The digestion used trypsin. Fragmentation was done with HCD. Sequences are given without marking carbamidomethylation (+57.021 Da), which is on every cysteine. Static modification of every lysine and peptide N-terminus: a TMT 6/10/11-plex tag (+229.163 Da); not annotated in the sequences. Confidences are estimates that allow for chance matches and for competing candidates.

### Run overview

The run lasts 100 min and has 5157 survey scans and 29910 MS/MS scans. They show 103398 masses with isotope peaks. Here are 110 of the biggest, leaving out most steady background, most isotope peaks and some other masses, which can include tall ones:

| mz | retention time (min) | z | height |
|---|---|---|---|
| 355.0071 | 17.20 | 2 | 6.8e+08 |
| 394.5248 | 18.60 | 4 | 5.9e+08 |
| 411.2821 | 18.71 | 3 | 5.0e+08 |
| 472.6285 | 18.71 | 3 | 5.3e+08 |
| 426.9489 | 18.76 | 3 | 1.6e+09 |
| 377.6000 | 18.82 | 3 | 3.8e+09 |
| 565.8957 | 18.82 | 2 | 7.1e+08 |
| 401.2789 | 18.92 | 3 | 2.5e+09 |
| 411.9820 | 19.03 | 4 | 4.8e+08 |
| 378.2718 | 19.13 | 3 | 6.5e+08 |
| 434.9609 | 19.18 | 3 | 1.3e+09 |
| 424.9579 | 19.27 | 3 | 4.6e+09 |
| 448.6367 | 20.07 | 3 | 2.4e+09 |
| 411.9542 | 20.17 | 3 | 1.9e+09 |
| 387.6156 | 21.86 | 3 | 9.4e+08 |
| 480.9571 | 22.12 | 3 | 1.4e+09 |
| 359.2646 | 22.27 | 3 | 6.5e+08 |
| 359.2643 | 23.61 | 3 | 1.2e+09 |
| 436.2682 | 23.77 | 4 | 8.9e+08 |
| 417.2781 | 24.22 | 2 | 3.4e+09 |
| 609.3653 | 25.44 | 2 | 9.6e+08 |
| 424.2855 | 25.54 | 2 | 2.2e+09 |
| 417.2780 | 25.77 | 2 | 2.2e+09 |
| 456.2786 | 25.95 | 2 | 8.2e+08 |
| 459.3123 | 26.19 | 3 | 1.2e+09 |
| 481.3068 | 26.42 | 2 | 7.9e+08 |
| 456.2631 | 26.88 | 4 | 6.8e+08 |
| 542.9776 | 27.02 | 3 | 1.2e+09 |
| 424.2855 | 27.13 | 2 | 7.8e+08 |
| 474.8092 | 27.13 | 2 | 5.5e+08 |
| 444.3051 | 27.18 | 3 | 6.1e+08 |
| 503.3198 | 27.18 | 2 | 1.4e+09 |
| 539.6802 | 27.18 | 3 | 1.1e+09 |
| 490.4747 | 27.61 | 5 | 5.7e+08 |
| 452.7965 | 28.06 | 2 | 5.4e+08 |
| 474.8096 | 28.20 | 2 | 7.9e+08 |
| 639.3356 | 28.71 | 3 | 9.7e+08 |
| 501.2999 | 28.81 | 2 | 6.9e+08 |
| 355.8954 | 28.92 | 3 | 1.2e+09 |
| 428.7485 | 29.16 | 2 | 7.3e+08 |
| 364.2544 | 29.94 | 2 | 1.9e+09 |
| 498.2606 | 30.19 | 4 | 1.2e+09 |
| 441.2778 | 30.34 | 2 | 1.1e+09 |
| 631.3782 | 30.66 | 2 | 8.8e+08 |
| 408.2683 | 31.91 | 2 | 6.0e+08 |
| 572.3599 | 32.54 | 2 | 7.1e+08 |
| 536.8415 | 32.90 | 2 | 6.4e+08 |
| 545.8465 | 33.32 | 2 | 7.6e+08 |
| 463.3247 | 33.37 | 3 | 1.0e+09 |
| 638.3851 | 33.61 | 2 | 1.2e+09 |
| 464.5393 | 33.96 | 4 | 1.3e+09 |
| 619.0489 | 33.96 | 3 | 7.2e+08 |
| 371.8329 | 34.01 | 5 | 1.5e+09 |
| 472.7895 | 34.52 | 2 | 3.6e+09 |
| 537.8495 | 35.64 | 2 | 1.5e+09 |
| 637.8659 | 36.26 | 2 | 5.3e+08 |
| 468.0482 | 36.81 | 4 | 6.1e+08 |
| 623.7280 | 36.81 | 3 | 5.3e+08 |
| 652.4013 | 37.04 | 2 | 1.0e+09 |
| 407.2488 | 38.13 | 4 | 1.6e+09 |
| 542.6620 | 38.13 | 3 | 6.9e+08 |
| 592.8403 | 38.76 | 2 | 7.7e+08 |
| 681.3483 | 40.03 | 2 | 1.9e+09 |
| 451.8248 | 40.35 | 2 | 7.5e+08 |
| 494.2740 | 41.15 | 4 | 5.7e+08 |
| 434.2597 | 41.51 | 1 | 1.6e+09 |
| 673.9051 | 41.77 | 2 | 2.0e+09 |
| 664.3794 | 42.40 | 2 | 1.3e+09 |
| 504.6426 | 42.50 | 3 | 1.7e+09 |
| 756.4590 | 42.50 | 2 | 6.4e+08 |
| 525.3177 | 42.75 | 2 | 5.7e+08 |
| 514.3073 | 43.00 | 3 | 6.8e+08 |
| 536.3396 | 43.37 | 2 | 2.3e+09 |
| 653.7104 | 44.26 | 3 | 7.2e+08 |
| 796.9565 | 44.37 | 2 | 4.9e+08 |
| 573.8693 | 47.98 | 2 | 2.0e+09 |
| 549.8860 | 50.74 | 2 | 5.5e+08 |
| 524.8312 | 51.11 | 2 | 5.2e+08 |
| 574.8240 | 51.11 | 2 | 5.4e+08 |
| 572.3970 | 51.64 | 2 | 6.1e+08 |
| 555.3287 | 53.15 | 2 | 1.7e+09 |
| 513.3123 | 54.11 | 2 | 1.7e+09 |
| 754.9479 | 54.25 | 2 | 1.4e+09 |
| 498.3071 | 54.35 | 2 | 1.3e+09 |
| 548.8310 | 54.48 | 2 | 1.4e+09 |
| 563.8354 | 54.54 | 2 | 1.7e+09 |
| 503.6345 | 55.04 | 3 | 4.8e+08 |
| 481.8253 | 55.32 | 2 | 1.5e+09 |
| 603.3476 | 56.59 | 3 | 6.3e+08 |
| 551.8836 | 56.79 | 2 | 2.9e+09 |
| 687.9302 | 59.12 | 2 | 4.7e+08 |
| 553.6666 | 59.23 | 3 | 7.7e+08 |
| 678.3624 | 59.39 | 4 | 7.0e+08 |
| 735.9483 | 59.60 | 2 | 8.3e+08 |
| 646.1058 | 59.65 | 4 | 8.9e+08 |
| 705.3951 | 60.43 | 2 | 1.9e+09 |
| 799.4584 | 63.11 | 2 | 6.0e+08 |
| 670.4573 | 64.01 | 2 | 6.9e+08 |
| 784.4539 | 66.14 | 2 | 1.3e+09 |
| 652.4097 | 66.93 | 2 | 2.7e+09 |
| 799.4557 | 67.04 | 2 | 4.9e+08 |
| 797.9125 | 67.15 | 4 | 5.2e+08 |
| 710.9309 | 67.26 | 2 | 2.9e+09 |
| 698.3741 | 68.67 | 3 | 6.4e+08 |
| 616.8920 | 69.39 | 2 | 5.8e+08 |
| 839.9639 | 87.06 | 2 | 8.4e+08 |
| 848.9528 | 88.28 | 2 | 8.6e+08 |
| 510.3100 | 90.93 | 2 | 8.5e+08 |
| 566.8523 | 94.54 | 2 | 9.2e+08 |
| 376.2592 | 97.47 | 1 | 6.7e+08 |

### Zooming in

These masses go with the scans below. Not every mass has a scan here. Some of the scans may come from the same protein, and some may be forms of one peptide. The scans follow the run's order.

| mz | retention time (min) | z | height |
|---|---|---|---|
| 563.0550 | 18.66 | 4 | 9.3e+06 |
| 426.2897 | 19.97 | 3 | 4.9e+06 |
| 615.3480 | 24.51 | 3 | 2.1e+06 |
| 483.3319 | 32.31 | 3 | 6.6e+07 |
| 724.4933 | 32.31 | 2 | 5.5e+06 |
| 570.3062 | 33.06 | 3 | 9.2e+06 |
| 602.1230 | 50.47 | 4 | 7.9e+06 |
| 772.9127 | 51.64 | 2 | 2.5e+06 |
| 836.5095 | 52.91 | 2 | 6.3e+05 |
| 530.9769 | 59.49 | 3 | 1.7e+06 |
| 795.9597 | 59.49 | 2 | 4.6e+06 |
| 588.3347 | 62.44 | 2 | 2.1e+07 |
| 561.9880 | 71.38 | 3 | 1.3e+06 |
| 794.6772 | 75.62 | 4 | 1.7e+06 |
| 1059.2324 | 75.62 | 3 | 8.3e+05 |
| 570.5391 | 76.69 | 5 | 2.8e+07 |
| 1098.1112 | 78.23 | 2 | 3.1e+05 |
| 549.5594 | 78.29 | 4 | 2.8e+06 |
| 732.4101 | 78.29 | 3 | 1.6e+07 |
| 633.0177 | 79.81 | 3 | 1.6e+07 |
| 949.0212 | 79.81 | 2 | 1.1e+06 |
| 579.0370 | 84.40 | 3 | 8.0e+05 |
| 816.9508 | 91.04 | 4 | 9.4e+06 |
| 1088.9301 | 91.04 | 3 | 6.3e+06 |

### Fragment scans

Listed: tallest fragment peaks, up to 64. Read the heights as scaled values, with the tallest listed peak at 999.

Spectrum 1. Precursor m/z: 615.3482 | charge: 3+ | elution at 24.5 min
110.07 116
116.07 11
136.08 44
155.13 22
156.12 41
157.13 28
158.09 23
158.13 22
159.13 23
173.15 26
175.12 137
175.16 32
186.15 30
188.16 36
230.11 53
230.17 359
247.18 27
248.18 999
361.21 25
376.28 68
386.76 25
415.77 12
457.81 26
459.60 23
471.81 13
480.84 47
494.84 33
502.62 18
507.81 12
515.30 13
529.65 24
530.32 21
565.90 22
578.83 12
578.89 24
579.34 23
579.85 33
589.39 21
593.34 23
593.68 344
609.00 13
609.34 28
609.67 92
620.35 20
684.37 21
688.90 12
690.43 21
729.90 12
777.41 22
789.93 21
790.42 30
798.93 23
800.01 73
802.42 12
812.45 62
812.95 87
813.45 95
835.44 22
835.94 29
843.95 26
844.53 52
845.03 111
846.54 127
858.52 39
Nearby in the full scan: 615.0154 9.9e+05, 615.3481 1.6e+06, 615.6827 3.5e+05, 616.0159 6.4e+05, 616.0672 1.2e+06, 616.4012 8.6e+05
First choice: KGQGISEM(+15.99)YTVR with an M+1 precursor
Confidence in the match: 0.25
Other possibilities: nothing close
Ion assignments:
136.08: imm. Y
158.09: y1-NH3
175.12: y1
230.17: intact tag
386.76: b3^2+
471.81: b5^2+
579.85: b7^2+
593.68: precursor-CH4SO^3+
609.00: precursor-H2O^3+
609.34: precursor-NH3^3+
609.67: precursor-NH3^3+ M+1

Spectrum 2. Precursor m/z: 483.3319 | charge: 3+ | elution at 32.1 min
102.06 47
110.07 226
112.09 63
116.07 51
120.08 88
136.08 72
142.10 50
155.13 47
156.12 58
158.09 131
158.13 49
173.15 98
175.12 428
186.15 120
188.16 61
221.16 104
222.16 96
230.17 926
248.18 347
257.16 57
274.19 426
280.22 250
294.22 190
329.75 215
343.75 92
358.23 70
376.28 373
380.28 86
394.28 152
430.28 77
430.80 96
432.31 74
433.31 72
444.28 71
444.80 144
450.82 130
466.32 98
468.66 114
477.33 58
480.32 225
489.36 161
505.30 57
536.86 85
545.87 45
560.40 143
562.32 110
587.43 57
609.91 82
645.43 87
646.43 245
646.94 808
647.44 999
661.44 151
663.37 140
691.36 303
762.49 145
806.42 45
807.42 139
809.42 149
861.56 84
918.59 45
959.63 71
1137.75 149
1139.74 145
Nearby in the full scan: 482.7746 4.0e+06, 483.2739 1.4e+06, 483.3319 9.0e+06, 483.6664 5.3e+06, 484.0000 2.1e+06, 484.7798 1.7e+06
First choice: KVTTAIK
Confidence in the match: 0.99
Other possibilities: nothing close
Ion assignments:
230.17: intact tag
294.22: b1^2+
343.75: b2^2+
376.28: y1
394.28: b3^2+
444.80: b4^2+
477.33: precursor-H2O^3+
480.32: b5^2+
489.36: y2
536.86: b6^2+
560.40: y3
587.43: b1
661.44: y4
762.49: y5
861.56: y6
959.63: b5

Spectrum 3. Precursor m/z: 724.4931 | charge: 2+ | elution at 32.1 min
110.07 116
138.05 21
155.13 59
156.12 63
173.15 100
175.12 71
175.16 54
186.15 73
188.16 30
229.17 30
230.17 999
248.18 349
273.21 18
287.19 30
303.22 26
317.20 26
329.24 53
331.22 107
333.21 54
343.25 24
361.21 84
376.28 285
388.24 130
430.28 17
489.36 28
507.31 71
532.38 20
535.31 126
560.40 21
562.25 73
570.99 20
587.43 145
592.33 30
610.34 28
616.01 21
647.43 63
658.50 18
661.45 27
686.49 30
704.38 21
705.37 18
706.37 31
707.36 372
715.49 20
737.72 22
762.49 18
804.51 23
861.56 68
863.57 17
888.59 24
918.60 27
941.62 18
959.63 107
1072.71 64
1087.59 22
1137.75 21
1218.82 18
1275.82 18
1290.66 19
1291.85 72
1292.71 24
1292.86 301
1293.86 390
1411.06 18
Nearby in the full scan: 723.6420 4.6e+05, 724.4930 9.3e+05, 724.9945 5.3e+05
The same neutral mass as scan 2, in a different charge state and at about the same time. The peaks in common include that scan's b1, b5, y1, y2, y3, y4, y5 and y6.
First choice: KVTTAIK
Confidence in the match: 0.99
Other possibilities: nothing close
Ion assignments:
230.17: intact tag
376.28: y1
489.36: y2
560.40: y3
587.43: b1
658.50: a2
661.45: y4
686.49: b2
715.49: precursor-H2O^2+
762.49: y5
861.56: y6
888.59: b4
941.62: b5-H2O
959.63: b5
1072.71: b6

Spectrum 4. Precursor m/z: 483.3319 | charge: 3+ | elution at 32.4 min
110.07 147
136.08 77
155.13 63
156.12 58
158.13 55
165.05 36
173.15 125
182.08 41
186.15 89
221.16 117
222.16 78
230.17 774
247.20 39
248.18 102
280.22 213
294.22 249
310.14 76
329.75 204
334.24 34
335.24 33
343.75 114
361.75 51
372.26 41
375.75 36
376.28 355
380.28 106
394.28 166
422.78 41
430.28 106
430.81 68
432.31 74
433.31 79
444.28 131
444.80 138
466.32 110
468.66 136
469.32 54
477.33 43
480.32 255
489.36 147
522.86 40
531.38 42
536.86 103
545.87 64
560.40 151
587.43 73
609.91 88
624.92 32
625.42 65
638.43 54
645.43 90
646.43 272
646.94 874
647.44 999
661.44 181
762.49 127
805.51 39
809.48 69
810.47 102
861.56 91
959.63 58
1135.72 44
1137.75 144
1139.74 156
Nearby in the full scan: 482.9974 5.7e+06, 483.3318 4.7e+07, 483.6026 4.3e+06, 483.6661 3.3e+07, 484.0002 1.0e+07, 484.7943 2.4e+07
Same precursor as scan 2 and at about the same time. The peaks in common include scan 2's b5^2+, b6^2+, y1, y2, y3, y4, y5 and y6.
First choice: KVTTAIK
Confidence in the match: 0.99
Other possibilities: nothing close
Ion assignments:
230.17: intact tag
294.22: b1^2+
335.24: b2-NH3^2+
343.75: b2^2+
376.28: y1
394.28: b3^2+
444.80: b4^2+
477.33: precursor-H2O^3+
480.32: b5^2+
489.36: y2
536.86: b6^2+
560.40: y3
587.43: b1
661.44: y4
762.49: y5
861.56: y6
959.63: b5

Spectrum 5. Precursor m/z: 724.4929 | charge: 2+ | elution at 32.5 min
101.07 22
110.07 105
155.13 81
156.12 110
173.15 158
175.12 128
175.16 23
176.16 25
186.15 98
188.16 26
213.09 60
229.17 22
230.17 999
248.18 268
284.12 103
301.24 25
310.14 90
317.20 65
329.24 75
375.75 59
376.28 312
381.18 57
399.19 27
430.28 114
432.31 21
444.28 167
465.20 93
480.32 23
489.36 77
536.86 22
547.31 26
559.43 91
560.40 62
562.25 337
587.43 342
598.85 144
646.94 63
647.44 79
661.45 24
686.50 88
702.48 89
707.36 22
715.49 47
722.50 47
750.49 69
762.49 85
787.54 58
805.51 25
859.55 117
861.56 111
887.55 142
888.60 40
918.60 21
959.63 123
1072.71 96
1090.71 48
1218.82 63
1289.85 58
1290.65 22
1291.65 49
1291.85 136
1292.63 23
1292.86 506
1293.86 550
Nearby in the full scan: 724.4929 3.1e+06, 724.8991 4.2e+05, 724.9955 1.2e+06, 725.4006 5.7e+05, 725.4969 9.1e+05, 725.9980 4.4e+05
The same precursor as scan 3 and at about the same time. Recurring here: that scan's b5, b6, y1, y2, y3, y4, y5 and y6.
First choice: KVTTAIK
Confidence in the match: 0.99
Other possibilities: nothing close
Ion assignments:
230.17: intact tag
376.28: y1
480.32: b5^2+
489.36: y2
536.86: b6^2+
559.43: a1
560.40: y3
587.43: b1
661.45: y4
686.50: b2
715.49: precursor-H2O^2+
762.49: y5
787.54: b3
861.56: y6
888.60: b4
959.63: b5
1072.71: b6

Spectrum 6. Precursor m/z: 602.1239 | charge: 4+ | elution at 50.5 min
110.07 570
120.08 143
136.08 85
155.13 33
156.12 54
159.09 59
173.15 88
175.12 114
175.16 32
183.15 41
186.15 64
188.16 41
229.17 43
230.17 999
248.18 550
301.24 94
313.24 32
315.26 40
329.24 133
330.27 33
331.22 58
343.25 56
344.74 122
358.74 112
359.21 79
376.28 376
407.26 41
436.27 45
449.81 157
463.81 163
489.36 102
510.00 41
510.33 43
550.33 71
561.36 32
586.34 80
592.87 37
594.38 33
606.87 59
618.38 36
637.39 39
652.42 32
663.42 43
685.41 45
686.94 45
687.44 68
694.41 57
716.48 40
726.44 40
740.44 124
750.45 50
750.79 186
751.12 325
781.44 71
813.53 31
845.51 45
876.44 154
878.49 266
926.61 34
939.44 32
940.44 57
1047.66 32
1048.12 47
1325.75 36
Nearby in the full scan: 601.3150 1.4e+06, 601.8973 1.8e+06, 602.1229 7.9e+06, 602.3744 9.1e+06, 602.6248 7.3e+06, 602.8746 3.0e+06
First choice: EKPLPFKPSGGGFK
Confidence in the match: 0.99
Other possibilities: nothing close
Ion assignments:
120.08: imm. F
230.17: intact tag
331.22: a1
358.74: b2^2+
359.21: b1
376.28: y1
407.26: b3^2+
463.81: b4^2+
510.00: b7^3+
510.33: b7^3+ M+1
618.38: y8^2+
637.39: y4
694.41: y5
716.48: b2
740.44: y10^2+
781.44: y6
845.51: y12^2+
878.49: y7
926.61: b4

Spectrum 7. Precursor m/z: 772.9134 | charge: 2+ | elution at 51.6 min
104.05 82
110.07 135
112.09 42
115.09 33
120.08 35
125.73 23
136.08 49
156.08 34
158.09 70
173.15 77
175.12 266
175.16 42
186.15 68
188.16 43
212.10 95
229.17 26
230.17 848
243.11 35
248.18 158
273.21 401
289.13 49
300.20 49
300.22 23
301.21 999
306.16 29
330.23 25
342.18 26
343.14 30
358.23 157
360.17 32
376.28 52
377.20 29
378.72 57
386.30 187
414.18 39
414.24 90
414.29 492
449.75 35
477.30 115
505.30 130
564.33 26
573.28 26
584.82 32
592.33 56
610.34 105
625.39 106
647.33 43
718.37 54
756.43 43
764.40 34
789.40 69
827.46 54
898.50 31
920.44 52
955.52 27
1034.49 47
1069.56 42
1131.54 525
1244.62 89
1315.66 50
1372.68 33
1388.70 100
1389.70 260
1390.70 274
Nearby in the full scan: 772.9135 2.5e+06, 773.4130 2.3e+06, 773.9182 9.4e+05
First choice: ALPNMAAGNVAMR
Confidence in the match: 0.99
Other possibilities: nothing close
Ion assignments:
104.05: imm. M
112.09: imm. R-NH3
158.09: y1-NH3
175.12: y1
212.10: int. PN
230.17: intact tag
243.11: int. AGN
273.21: a1
289.13: y2-NH3
301.21: b1
306.16: y2
342.18: int. AGNV
343.14: int. PNM
360.17: y3-NH3
377.20: y3
386.30: a2
414.18: int. PNMA
414.29: b2
573.28: y5-NH3
625.39: b4
647.33: y6
718.37: y7
756.43: b5
764.40: precursor-NH3^2+
789.40: y8
827.46: b6
898.50: b7
920.44: y9
955.52: b8
1034.49: y10
1069.56: b9
1131.54: y11
1244.62: y12

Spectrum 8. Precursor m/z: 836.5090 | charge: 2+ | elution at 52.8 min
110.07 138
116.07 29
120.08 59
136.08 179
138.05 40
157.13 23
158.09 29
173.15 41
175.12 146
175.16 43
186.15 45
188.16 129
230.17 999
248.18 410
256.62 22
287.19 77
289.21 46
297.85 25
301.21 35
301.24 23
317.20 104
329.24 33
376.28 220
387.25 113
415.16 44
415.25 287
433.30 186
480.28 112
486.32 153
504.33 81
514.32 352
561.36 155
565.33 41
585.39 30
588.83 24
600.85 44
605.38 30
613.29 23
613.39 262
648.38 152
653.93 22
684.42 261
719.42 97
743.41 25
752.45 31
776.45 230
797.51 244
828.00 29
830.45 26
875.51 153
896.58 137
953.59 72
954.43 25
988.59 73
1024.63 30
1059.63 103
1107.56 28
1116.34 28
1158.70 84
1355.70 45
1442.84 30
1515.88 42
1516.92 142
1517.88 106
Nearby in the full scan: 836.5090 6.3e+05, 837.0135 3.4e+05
First choice: GQVVALVGASGAGK
Confidence in the match: 0.99
Other possibilities: nothing close
Ion assignments:
230.17: intact tag
287.19: b1
376.28: y1
387.25: a2
415.25: b2
433.30: y2
486.32: a3
504.33: y3
514.32: b3
561.36: y4
585.39: a4
613.39: b4
648.38: y5
684.42: b5
719.42: y6
776.45: y7
797.51: b6
828.00: precursor-NH3^2+
875.51: y8
896.58: b7
953.59: b8
988.59: y9
1024.63: b9
1059.63: y10
1158.70: y11

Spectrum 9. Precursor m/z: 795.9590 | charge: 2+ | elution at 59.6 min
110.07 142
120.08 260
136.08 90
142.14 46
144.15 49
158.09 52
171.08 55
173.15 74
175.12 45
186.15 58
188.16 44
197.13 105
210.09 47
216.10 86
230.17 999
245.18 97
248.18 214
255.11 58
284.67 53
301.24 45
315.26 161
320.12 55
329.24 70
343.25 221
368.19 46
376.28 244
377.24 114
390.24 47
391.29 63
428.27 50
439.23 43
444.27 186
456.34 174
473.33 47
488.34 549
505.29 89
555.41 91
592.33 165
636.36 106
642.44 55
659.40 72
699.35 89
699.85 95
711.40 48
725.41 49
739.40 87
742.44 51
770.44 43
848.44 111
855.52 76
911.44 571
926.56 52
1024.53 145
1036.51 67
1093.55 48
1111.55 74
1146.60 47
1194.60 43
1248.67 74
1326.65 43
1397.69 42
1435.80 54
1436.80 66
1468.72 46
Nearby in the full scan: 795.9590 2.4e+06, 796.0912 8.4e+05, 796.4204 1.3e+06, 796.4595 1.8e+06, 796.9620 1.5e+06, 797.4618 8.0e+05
First choice: ILVSTPDMEK
Confidence in the match: 0.99
Other possibilities: nothing close
Ion assignments:
230.17: intact tag
315.26: a1
343.25: b1
376.28: y1
456.34: b2
555.41: b3
636.36: y3
642.44: b4
848.44: y5
1036.51: y7
1248.67: y9

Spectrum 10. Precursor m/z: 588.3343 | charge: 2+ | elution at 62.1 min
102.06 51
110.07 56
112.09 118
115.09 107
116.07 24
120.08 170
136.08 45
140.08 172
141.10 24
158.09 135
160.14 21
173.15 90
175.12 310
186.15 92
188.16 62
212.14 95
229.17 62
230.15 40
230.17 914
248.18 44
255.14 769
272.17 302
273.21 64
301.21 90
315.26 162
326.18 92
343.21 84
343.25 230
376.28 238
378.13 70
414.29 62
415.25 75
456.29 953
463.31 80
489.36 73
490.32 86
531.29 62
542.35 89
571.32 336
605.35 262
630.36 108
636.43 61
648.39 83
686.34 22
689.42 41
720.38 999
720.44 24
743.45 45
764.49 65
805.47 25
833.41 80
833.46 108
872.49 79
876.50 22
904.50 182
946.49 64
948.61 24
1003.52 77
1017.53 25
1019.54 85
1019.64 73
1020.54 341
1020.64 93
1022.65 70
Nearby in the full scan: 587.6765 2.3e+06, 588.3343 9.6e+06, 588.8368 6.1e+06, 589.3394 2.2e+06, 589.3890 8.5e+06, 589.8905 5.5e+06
First choice: LFDDIAPR
Confidence in the match: 0.99
Other possibilities: nothing close
Ion assignments:
112.09: imm. R-NH3
120.08: imm. F
158.09: y1-NH3
175.12: y1
230.17: intact tag
255.14: y2-NH3
272.17: y2
315.26: a1
326.18: y3-NH3
343.21: y3
343.25: b1
378.13: int. FDD
456.29: y4
490.32: b2
571.32: y5
605.35: b3
686.34: y6
720.38: b4
805.47: a5
833.46: b5
876.50: a6
904.50: b6

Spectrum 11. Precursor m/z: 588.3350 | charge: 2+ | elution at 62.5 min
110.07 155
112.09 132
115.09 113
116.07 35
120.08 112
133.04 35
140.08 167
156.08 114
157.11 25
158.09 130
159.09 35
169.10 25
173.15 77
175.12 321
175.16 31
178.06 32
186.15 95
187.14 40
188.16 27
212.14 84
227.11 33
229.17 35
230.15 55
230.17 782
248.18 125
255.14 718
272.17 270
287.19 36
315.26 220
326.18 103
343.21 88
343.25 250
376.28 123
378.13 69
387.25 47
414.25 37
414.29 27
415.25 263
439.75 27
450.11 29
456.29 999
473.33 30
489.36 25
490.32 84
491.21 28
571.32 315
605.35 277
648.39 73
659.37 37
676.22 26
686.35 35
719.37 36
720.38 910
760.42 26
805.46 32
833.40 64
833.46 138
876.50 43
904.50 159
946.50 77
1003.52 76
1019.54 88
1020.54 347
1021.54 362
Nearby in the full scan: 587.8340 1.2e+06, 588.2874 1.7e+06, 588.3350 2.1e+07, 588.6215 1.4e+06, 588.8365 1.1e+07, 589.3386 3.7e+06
Same precursor as scan 10 and at about the same time. Shared peaks include that scan's b5, b6, y1, y2, y3, y4, y5 and y6.
First choice: LFDDIAPR
Confidence in the match: 0.99
Other possibilities: nothing close
Ion assignments:
112.09: imm. R-NH3
120.08: imm. F
157.11: y1-H2O
158.09: y1-NH3
169.10: int. AP
175.12: y1
230.17: intact tag
255.14: y2-NH3
272.17: y2
315.26: a1
326.18: y3-NH3
343.21: y3
343.25: b1
378.13: int. FDD
456.29: y4
490.32: b2
491.21: int. FDDI
571.32: y5
605.35: b3
686.35: y6
720.38: b4
805.46: a5
833.46: b5
876.50: a6
904.50: b6

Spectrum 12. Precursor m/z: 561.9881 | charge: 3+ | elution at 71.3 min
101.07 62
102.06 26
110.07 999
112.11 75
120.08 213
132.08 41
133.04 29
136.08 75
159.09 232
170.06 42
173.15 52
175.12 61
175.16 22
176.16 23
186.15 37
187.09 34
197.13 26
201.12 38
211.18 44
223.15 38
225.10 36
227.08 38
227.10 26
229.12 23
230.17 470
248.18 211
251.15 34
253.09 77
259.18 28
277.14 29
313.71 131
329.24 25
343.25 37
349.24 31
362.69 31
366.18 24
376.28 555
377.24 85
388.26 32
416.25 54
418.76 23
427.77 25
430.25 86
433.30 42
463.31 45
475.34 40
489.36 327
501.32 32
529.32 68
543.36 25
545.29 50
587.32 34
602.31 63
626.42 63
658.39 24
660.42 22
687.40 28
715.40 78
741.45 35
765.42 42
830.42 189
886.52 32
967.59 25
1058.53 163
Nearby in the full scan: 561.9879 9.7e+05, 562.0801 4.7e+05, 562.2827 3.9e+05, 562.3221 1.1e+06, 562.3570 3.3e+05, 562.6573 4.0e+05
First choice: WEGLDLDHLK
Confidence in the match: 0.99
Other possibilities: nothing close
Ion assignments:
102.06: imm. E
110.07: imm. H
159.09: imm. W
201.12: int. LD-CO
223.15: int. HL-CO
225.10: int. DH-CO
229.12: int. LD
230.17: intact tag
251.15: int. HL
253.09: int. DH
313.71: y3^2+
366.18: int. LDH
376.28: y1
388.26: a1
416.25: b1
418.76: y5-H2O^2+
427.77: y5^2+
489.36: y2
602.31: b3
626.42: y3
687.40: a4
715.40: b4
741.45: y4
830.42: b5
1058.53: b7

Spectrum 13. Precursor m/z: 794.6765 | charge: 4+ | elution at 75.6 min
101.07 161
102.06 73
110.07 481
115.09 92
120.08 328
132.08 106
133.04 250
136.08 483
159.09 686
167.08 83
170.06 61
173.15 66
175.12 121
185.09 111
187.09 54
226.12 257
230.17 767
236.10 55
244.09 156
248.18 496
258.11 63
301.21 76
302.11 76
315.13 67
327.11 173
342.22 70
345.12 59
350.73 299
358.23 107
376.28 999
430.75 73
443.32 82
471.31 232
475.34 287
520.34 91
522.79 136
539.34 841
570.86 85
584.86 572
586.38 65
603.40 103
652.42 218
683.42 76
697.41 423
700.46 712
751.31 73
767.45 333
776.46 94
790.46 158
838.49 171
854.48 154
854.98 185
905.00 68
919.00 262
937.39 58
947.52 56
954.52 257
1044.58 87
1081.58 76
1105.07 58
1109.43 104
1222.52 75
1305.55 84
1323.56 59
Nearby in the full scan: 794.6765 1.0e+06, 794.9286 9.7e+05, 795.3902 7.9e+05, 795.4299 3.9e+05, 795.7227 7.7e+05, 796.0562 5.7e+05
First choice: AGLPNKEPQWQEAWDQADIYK with an M+1 precursor
Confidence in the match: 0.99
Other possibilities: nothing close
Ion assignments:
101.07: imm. Q
102.06: imm. E
136.08: imm. Y
159.09: imm. W
226.12: int. PQ
230.17: intact tag
244.09: int. DQ
258.11: int. QE
301.21: b1
302.11: int. WD
315.13: int. DQA
358.23: b2
376.28: y1
443.32: a3
471.31: b3
520.34: b6^2+
539.34: y2
584.86: b7^2+
652.42: y3
697.41: b9^2+
767.45: y4
790.46: b10^2+
838.49: y5
854.48: b11^2+
854.98: b11^2+ M+1
919.00: b12^2+
954.52: b13^2+
1081.58: y7
1105.07: b15^2+

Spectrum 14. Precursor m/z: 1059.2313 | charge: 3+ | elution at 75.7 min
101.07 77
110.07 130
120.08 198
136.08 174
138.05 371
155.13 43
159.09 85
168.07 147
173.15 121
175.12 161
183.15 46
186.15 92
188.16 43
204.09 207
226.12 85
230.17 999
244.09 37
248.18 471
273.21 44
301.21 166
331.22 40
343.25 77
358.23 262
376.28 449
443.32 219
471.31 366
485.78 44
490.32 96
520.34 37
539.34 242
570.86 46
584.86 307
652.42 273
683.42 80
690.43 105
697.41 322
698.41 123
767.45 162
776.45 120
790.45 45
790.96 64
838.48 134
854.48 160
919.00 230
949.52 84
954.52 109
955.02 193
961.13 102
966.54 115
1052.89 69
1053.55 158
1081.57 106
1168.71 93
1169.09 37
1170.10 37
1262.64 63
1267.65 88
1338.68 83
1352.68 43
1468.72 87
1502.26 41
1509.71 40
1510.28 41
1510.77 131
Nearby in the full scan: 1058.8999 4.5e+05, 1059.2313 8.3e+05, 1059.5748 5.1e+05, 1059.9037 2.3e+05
First choice: AGLPNKEPQWQEAWDQADIYK with an M+1 precursor
Confidence in the match: 0.99
Other possibilities: nothing close
Ion assignments:
101.07: imm. Q
136.08: imm. Y
159.09: imm. W
226.12: int. PQ
230.17: intact tag
244.09: int. DQ
273.21: a1
301.21: b1
358.23: b2
376.28: y1
443.32: a3
471.31: b3
520.34: b6^2+
539.34: y2
584.86: b7^2+
652.42: y3
697.41: b9^2+
698.41: int. PNKE
767.45: y4
790.45: b10^2+
790.96: b10^2+ M+1
838.48: y5
854.48: b11^2+
919.00: b12^2+
949.52: y6-NH3
954.52: b13^2+
955.02: b13^2+ M+1
966.54: y6
1052.89: precursor-H2O^3+
1081.57: y7
1168.71: b7
1169.09: b16^2+
1267.65: y8
1338.68: y9
1352.68: y18^2+

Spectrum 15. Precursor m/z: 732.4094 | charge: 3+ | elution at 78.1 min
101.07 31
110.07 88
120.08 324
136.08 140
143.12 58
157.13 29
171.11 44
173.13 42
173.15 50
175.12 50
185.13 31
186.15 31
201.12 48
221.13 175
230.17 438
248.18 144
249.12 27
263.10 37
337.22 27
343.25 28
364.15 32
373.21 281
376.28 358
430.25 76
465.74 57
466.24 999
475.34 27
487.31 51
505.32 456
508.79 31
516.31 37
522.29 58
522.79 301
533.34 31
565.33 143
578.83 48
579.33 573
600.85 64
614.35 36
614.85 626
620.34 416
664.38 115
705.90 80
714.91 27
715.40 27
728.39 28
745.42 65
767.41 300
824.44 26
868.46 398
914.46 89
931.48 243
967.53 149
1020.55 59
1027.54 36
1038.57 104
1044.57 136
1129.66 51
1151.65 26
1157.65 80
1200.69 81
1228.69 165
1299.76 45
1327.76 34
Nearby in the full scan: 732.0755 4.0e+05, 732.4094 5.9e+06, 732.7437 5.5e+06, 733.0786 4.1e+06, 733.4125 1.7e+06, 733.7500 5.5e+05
First choice: FRPDADILAVTFDEK
Confidence in the match: 0.99
Other possibilities: nothing close
Ion assignments:
120.08: imm. F
143.12: int. AV-CO
157.13: int. LA-CO
171.11: int. AV
173.13: int. VT-CO
185.13: int. LA
201.12: int. VT
221.13: int. TF-CO
230.17: intact tag
249.12: int. TF
263.10: int. FD
364.15: int. TFD
373.21: b4^2+
376.28: y1
466.24: b6^2+
487.31: y2-H2O
505.32: y2
516.31: b2-NH3
522.79: b7^2+
533.34: b2
579.33: b8^2+
614.85: b9^2+
620.34: y3
664.38: b10^2+
705.90: b11-H2O^2+
714.91: b11^2+
728.39: b4-NH3
745.42: b4
767.41: y4
868.46: y5
914.46: b6-NH3
931.48: b6
967.53: y6
1020.55: y7-H2O
1027.54: b7-NH3
1038.57: y7
1044.57: b7
1129.66: a8
1151.65: y8
1157.65: b8
1200.69: a9
1228.69: b9
1299.76: a10
1327.76: b10

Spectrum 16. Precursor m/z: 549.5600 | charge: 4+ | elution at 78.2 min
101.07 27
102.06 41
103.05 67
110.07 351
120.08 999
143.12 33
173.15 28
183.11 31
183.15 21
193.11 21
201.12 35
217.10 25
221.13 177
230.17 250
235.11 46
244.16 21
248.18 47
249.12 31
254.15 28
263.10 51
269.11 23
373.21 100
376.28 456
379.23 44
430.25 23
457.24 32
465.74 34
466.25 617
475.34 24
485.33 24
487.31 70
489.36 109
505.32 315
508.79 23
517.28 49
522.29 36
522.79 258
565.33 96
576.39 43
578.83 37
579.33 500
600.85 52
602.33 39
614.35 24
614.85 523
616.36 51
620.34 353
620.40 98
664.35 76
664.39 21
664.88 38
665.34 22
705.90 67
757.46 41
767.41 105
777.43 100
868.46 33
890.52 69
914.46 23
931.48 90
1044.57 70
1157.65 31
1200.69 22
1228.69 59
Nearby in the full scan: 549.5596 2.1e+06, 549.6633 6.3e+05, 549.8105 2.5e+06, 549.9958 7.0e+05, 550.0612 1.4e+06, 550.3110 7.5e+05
The same neutral mass as scan 15, at another charge and at about the same time. Shared peaks include that scan's b8^2+, b9, b9^2+, y1, y2, y3, y4 and y5.
First choice: FRPDADILAVTFDEK
Confidence in the match: 0.99
Other possibilities: nothing close
Ion assignments:
102.06: imm. E
120.08: imm. F
183.11: int. VT-H2O
201.12: int. VT
221.13: int. TF-CO
230.17: intact tag
235.11: int. FD-CO
244.16: y2-H2O^2+
249.12: int. TF
263.10: int. FD
373.21: b4^2+
376.28: y1
457.24: b6-H2O^2+
466.25: b6^2+
487.31: y2-H2O
505.32: y2
522.79: b7^2+
579.33: b8^2+
602.33: y3-H2O
614.85: b9^2+
620.34: y3
705.90: b11-H2O^2+
767.41: y4
868.46: y5
914.46: b6-NH3
931.48: b6
1044.57: b7
1157.65: b8
1200.69: a9
1228.69: b9

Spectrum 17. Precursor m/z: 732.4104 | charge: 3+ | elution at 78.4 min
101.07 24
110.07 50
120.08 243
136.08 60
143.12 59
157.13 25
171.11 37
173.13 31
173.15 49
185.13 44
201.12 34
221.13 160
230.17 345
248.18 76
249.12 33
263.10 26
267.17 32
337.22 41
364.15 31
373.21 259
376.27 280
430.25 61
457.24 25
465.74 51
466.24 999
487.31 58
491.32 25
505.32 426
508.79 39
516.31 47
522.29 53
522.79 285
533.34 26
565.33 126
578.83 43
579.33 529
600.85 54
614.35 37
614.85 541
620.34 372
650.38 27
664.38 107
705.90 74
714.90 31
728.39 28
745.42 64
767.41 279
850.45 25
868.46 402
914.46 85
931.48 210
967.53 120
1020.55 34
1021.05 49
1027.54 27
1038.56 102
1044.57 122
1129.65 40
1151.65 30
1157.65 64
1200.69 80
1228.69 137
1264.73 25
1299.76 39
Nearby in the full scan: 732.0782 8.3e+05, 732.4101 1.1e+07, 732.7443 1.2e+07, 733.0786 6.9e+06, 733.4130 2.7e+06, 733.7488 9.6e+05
The same neutral mass as scan 16, at another charge and at about the same time. Shared peaks include scan 16's b8^2+, b9, b9^2+, y1, y2, y3, y4 and y5.
First choice: FRPDADILAVTFDEK
Confidence in the match: 0.99
Other possibilities: nothing close
Ion assignments:
120.08: imm. F
143.12: int. AV-CO
157.13: int. LA-CO
171.11: int. AV
173.13: int. VT-CO
185.13: int. LA
201.12: int. VT
221.13: int. TF-CO
230.17: intact tag
249.12: int. TF
263.10: int. FD
267.17: b2^2+
364.15: int. TFD
373.21: b4^2+
376.27: y1
457.24: b6-H2O^2+
466.24: b6^2+
487.31: y2-H2O
505.32: y2
516.31: b2-NH3
522.79: b7^2+
533.34: b2
579.33: b8^2+
614.85: b9^2+
620.34: y3
664.38: b10^2+
705.90: b11-H2O^2+
714.90: b11^2+
728.39: b4-NH3
745.42: b4
767.41: y4
850.45: y5-H2O
868.46: y5
914.46: b6-NH3
931.48: b6
967.53: y6
1020.55: y7-H2O
1027.54: b7-NH3
1038.56: y7
1044.57: b7
1129.65: a8
1151.65: y8
1157.65: b8
1200.69: a9
1228.69: b9
1264.73: y9

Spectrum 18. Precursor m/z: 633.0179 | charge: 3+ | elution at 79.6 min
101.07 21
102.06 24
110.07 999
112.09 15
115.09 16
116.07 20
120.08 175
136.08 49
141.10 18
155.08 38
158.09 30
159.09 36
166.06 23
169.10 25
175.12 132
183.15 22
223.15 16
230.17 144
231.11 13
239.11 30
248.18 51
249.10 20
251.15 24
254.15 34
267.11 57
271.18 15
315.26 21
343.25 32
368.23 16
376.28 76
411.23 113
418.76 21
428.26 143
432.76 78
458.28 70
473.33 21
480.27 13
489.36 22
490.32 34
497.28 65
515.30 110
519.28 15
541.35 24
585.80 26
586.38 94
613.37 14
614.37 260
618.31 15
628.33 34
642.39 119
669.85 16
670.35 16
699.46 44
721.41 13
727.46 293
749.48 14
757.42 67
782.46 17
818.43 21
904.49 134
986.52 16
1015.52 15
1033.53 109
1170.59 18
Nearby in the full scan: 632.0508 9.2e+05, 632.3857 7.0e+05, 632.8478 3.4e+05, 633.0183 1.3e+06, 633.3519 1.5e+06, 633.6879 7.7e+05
First choice: IDGVLHEFDTIPGVR
Confidence in the match: 0.99
Other possibilities: nothing close
Ion assignments:
102.06: imm. E
110.07: imm. H
112.09: imm. R-NH3
120.08: imm. F
155.08: int. PG
158.09: y1-NH3
175.12: y1
223.15: int. LH-CO
230.17: intact tag
239.11: int. HE-CO
249.10: int. HE-H2O
251.15: int. LH
254.15: int. PGV
267.11: int. HE
271.18: y5^2+
315.26: a1
343.25: b1
411.23: y4-NH3
428.26: y4
432.76: b6^2+
458.28: b2
497.28: b7^2+
515.30: b3
541.35: y5
585.80: y10^2+
586.38: a4
614.37: b4
628.33: b9^2+
642.39: y6
669.85: b10-H2O^2+
670.35: b10-H2O^2+ M+1
699.46: a5
727.46: b5
757.42: y7
904.49: y8
1015.52: y9-H2O
1033.53: y9
1170.59: y10

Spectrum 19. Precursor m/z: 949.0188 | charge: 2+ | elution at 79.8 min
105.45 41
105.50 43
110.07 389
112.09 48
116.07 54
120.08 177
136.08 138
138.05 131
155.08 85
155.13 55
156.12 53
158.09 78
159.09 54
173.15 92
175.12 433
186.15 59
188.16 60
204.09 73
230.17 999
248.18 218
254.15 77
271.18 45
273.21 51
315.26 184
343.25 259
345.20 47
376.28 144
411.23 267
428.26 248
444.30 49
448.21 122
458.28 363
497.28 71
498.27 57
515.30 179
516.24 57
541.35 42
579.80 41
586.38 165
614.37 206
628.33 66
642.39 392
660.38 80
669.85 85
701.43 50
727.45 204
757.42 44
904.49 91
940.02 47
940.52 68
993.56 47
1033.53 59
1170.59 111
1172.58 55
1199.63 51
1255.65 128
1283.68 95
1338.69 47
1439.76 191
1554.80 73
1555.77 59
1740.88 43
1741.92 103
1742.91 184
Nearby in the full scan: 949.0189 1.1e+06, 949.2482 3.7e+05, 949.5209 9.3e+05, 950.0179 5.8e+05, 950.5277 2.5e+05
The same neutral mass as scan 18, at another charge and at about the same time. Recurring here: that scan's y1, y4, y5, y6, y7, y8, y9 and y10.
First choice: IDGVLHEFDTIPGVR
Confidence in the match: 0.99
Other possibilities: nothing close
Ion assignments:
110.07: imm. H
112.09: imm. R-NH3
120.08: imm. F
155.08: int. PG
158.09: y1-NH3
175.12: y1
230.17: intact tag
254.15: int. PGV
315.26: a1
343.25: b1
411.23: y4-NH3
428.26: y4
458.28: b2
497.28: b7^2+
515.30: b3
541.35: y5
586.38: a4
614.37: b4
628.33: b9^2+
642.39: y6
669.85: b10-H2O^2+
727.45: b5
757.42: y7
904.49: y8
940.02: precursor-H2O^2+
940.52: precursor-NH3^2+
993.56: b7
1033.53: y9
1170.59: y10
1255.65: b9
1283.68: y11
1338.69: b10-H2O
1439.76: y13
1554.80: y14

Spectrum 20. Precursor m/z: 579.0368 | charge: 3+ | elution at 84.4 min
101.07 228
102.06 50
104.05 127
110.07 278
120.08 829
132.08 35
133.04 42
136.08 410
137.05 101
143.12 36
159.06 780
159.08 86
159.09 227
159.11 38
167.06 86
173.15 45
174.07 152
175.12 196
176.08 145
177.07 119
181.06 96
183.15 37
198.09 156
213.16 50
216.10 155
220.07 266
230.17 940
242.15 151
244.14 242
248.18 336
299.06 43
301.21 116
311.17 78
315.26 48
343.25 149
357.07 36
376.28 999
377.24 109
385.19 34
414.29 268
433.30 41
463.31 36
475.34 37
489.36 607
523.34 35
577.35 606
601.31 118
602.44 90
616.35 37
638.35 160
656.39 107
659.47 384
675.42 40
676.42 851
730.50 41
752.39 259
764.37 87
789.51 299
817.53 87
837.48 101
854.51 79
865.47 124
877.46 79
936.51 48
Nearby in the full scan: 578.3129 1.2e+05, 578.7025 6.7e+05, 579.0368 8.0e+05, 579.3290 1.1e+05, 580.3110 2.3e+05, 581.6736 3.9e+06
First choice: ALYVLQSAGLIK with an M+1 precursor
Confidence in the match: 0.99
Other possibilities: nothing close
Ion assignments:
101.07: imm. Q
136.08: imm. Y
198.09: int. SAG-H2O
216.10: int. SAG
230.17: intact tag
242.15: int. AGL
301.21: b1
376.28: y1
414.29: b2
489.36: y2
577.35: b3
602.44: y3
659.47: y4
676.42: b4
730.50: y5
789.51: b5
817.53: y6

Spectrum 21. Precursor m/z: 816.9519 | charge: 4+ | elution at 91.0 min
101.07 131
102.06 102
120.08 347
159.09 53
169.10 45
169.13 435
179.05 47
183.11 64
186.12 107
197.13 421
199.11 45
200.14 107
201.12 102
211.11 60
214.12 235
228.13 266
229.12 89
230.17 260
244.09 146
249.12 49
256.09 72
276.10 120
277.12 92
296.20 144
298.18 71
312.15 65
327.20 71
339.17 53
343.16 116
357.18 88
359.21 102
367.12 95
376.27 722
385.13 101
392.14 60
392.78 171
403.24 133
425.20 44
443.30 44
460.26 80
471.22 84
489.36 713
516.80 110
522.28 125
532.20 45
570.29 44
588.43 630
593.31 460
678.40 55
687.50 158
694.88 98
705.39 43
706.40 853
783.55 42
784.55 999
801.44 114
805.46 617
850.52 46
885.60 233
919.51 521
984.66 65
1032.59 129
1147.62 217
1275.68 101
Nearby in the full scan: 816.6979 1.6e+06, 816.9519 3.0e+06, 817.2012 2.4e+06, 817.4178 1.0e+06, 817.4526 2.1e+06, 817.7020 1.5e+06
First choice: EYALVNLDQLNVFEDGTEVTPVVLK with an M+1 precursor
Confidence in the match: 0.98
Other possibilities: nothing close
Ion assignments:
101.07: imm. Q
102.06: imm. E
120.08: imm. F
169.13: int. PV-CO
183.11: int. VT-H2O
186.12: int. VN-CO
197.13: int. PV
199.11: int. TP
200.14: int. NL-CO
201.12: int. VT
214.12: int. VN
228.13: int. NL
229.12: int. LD
230.17: intact tag
244.09: int. DQ
249.12: int. FE-CO
277.12: int. FE
296.20: int. PVV
298.18: int. VTP
327.20: int. LVN
343.16: int. NLD
357.18: int. LDQ
359.21: b1
376.27: y1
392.14: int. FED
392.78: y5^2+
443.30: y6^2+
471.22: int. NLDQ
489.36: y2
522.28: b2
588.43: y3
593.31: b3
678.40: a4
687.50: y4
706.40: b4
784.55: y5
805.46: b5
885.60: y6
919.51: b6
984.66: y7
1032.59: b7
1147.62: b8
1275.68: b9

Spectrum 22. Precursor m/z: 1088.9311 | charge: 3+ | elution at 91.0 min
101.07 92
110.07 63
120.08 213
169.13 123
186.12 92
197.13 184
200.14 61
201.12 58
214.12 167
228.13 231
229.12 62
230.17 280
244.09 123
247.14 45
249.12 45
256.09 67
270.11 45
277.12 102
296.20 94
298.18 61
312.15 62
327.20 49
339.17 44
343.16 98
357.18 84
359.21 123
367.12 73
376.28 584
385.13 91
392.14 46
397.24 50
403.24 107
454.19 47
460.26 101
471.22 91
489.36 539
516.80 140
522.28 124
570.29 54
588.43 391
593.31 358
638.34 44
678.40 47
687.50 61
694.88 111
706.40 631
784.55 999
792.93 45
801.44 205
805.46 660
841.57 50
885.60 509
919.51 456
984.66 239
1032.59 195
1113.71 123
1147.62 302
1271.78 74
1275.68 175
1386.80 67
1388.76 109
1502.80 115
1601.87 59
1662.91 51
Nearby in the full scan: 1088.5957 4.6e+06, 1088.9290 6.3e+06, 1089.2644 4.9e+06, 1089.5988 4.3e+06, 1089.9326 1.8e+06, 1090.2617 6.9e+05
First choice: EYALVNLDQLNVFEDGTEVTPVVLK with an M+1 precursor
Confidence in the match: 0.99
Other possibilities: nothing close
Ion assignments:
101.07: imm. Q
120.08: imm. F
169.13: int. PV-CO
186.12: int. VN-CO
197.13: int. PV
200.14: int. NL-CO
201.12: int. VT
214.12: int. VN
228.13: int. NL
229.12: int. LD
230.17: intact tag
244.09: int. DQ
247.14: int. VF
249.12: int. FE-CO
277.12: int. FE
296.20: int. PVV
298.18: int. VTP
327.20: int. LVN
343.16: int. NLD
357.18: int. LDQ
359.21: b1
376.28: y1
392.14: int. FED
397.24: int. VTPV
471.22: int. NLDQ
489.36: y2
522.28: b2
588.43: y3
593.31: b3
678.40: a4
687.50: y4
706.40: b4
784.55: y5
805.46: b5
885.60: y6
919.51: b6
984.66: y7
1032.59: b7
1113.71: y8
1147.62: b8
1271.78: y10
1275.68: b9
1386.80: y11
1388.76: b10
1502.80: b11
1601.87: b12
1662.91: y13

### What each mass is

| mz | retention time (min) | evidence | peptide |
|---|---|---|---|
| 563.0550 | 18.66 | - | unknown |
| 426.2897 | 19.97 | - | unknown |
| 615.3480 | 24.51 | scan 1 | KGQGISEM(+15.99)YTVR with an M+1 precursor (only a guess) |
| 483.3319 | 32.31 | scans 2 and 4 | KVTTAIK |
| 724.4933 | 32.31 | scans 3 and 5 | KVTTAIK |
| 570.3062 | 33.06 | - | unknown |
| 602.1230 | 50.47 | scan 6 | EKPLPFKPSGGGFK |
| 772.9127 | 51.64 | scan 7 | ALPNMAAGNVAMR |
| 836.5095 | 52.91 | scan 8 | GQVVALVGASGAGK |
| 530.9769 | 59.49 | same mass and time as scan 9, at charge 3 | ILVSTPDMEK |
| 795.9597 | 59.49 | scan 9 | ILVSTPDMEK |
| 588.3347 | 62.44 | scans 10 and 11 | LFDDIAPR |
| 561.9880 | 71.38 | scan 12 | WEGLDLDHLK |
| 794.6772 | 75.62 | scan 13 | AGLPNKEPQWQEAWDQADIYK with an M+1 precursor |
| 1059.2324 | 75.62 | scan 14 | AGLPNKEPQWQEAWDQADIYK with an M+1 precursor |
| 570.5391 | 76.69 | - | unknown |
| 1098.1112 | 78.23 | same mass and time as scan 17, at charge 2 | FRPDADILAVTFDEK |
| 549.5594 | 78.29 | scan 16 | FRPDADILAVTFDEK |
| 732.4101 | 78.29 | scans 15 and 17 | FRPDADILAVTFDEK |
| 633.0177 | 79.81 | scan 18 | IDGVLHEFDTIPGVR |
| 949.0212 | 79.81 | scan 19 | IDGVLHEFDTIPGVR |
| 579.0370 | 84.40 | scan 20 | ALYVLQSAGLIK with an M+1 precursor |
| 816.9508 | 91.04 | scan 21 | EYALVNLDQLNVFEDGTEVTPVVLK with an M+1 precursor |
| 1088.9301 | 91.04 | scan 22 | EYALVNLDQLNVFEDGTEVTPVVLK with an M+1 precursor |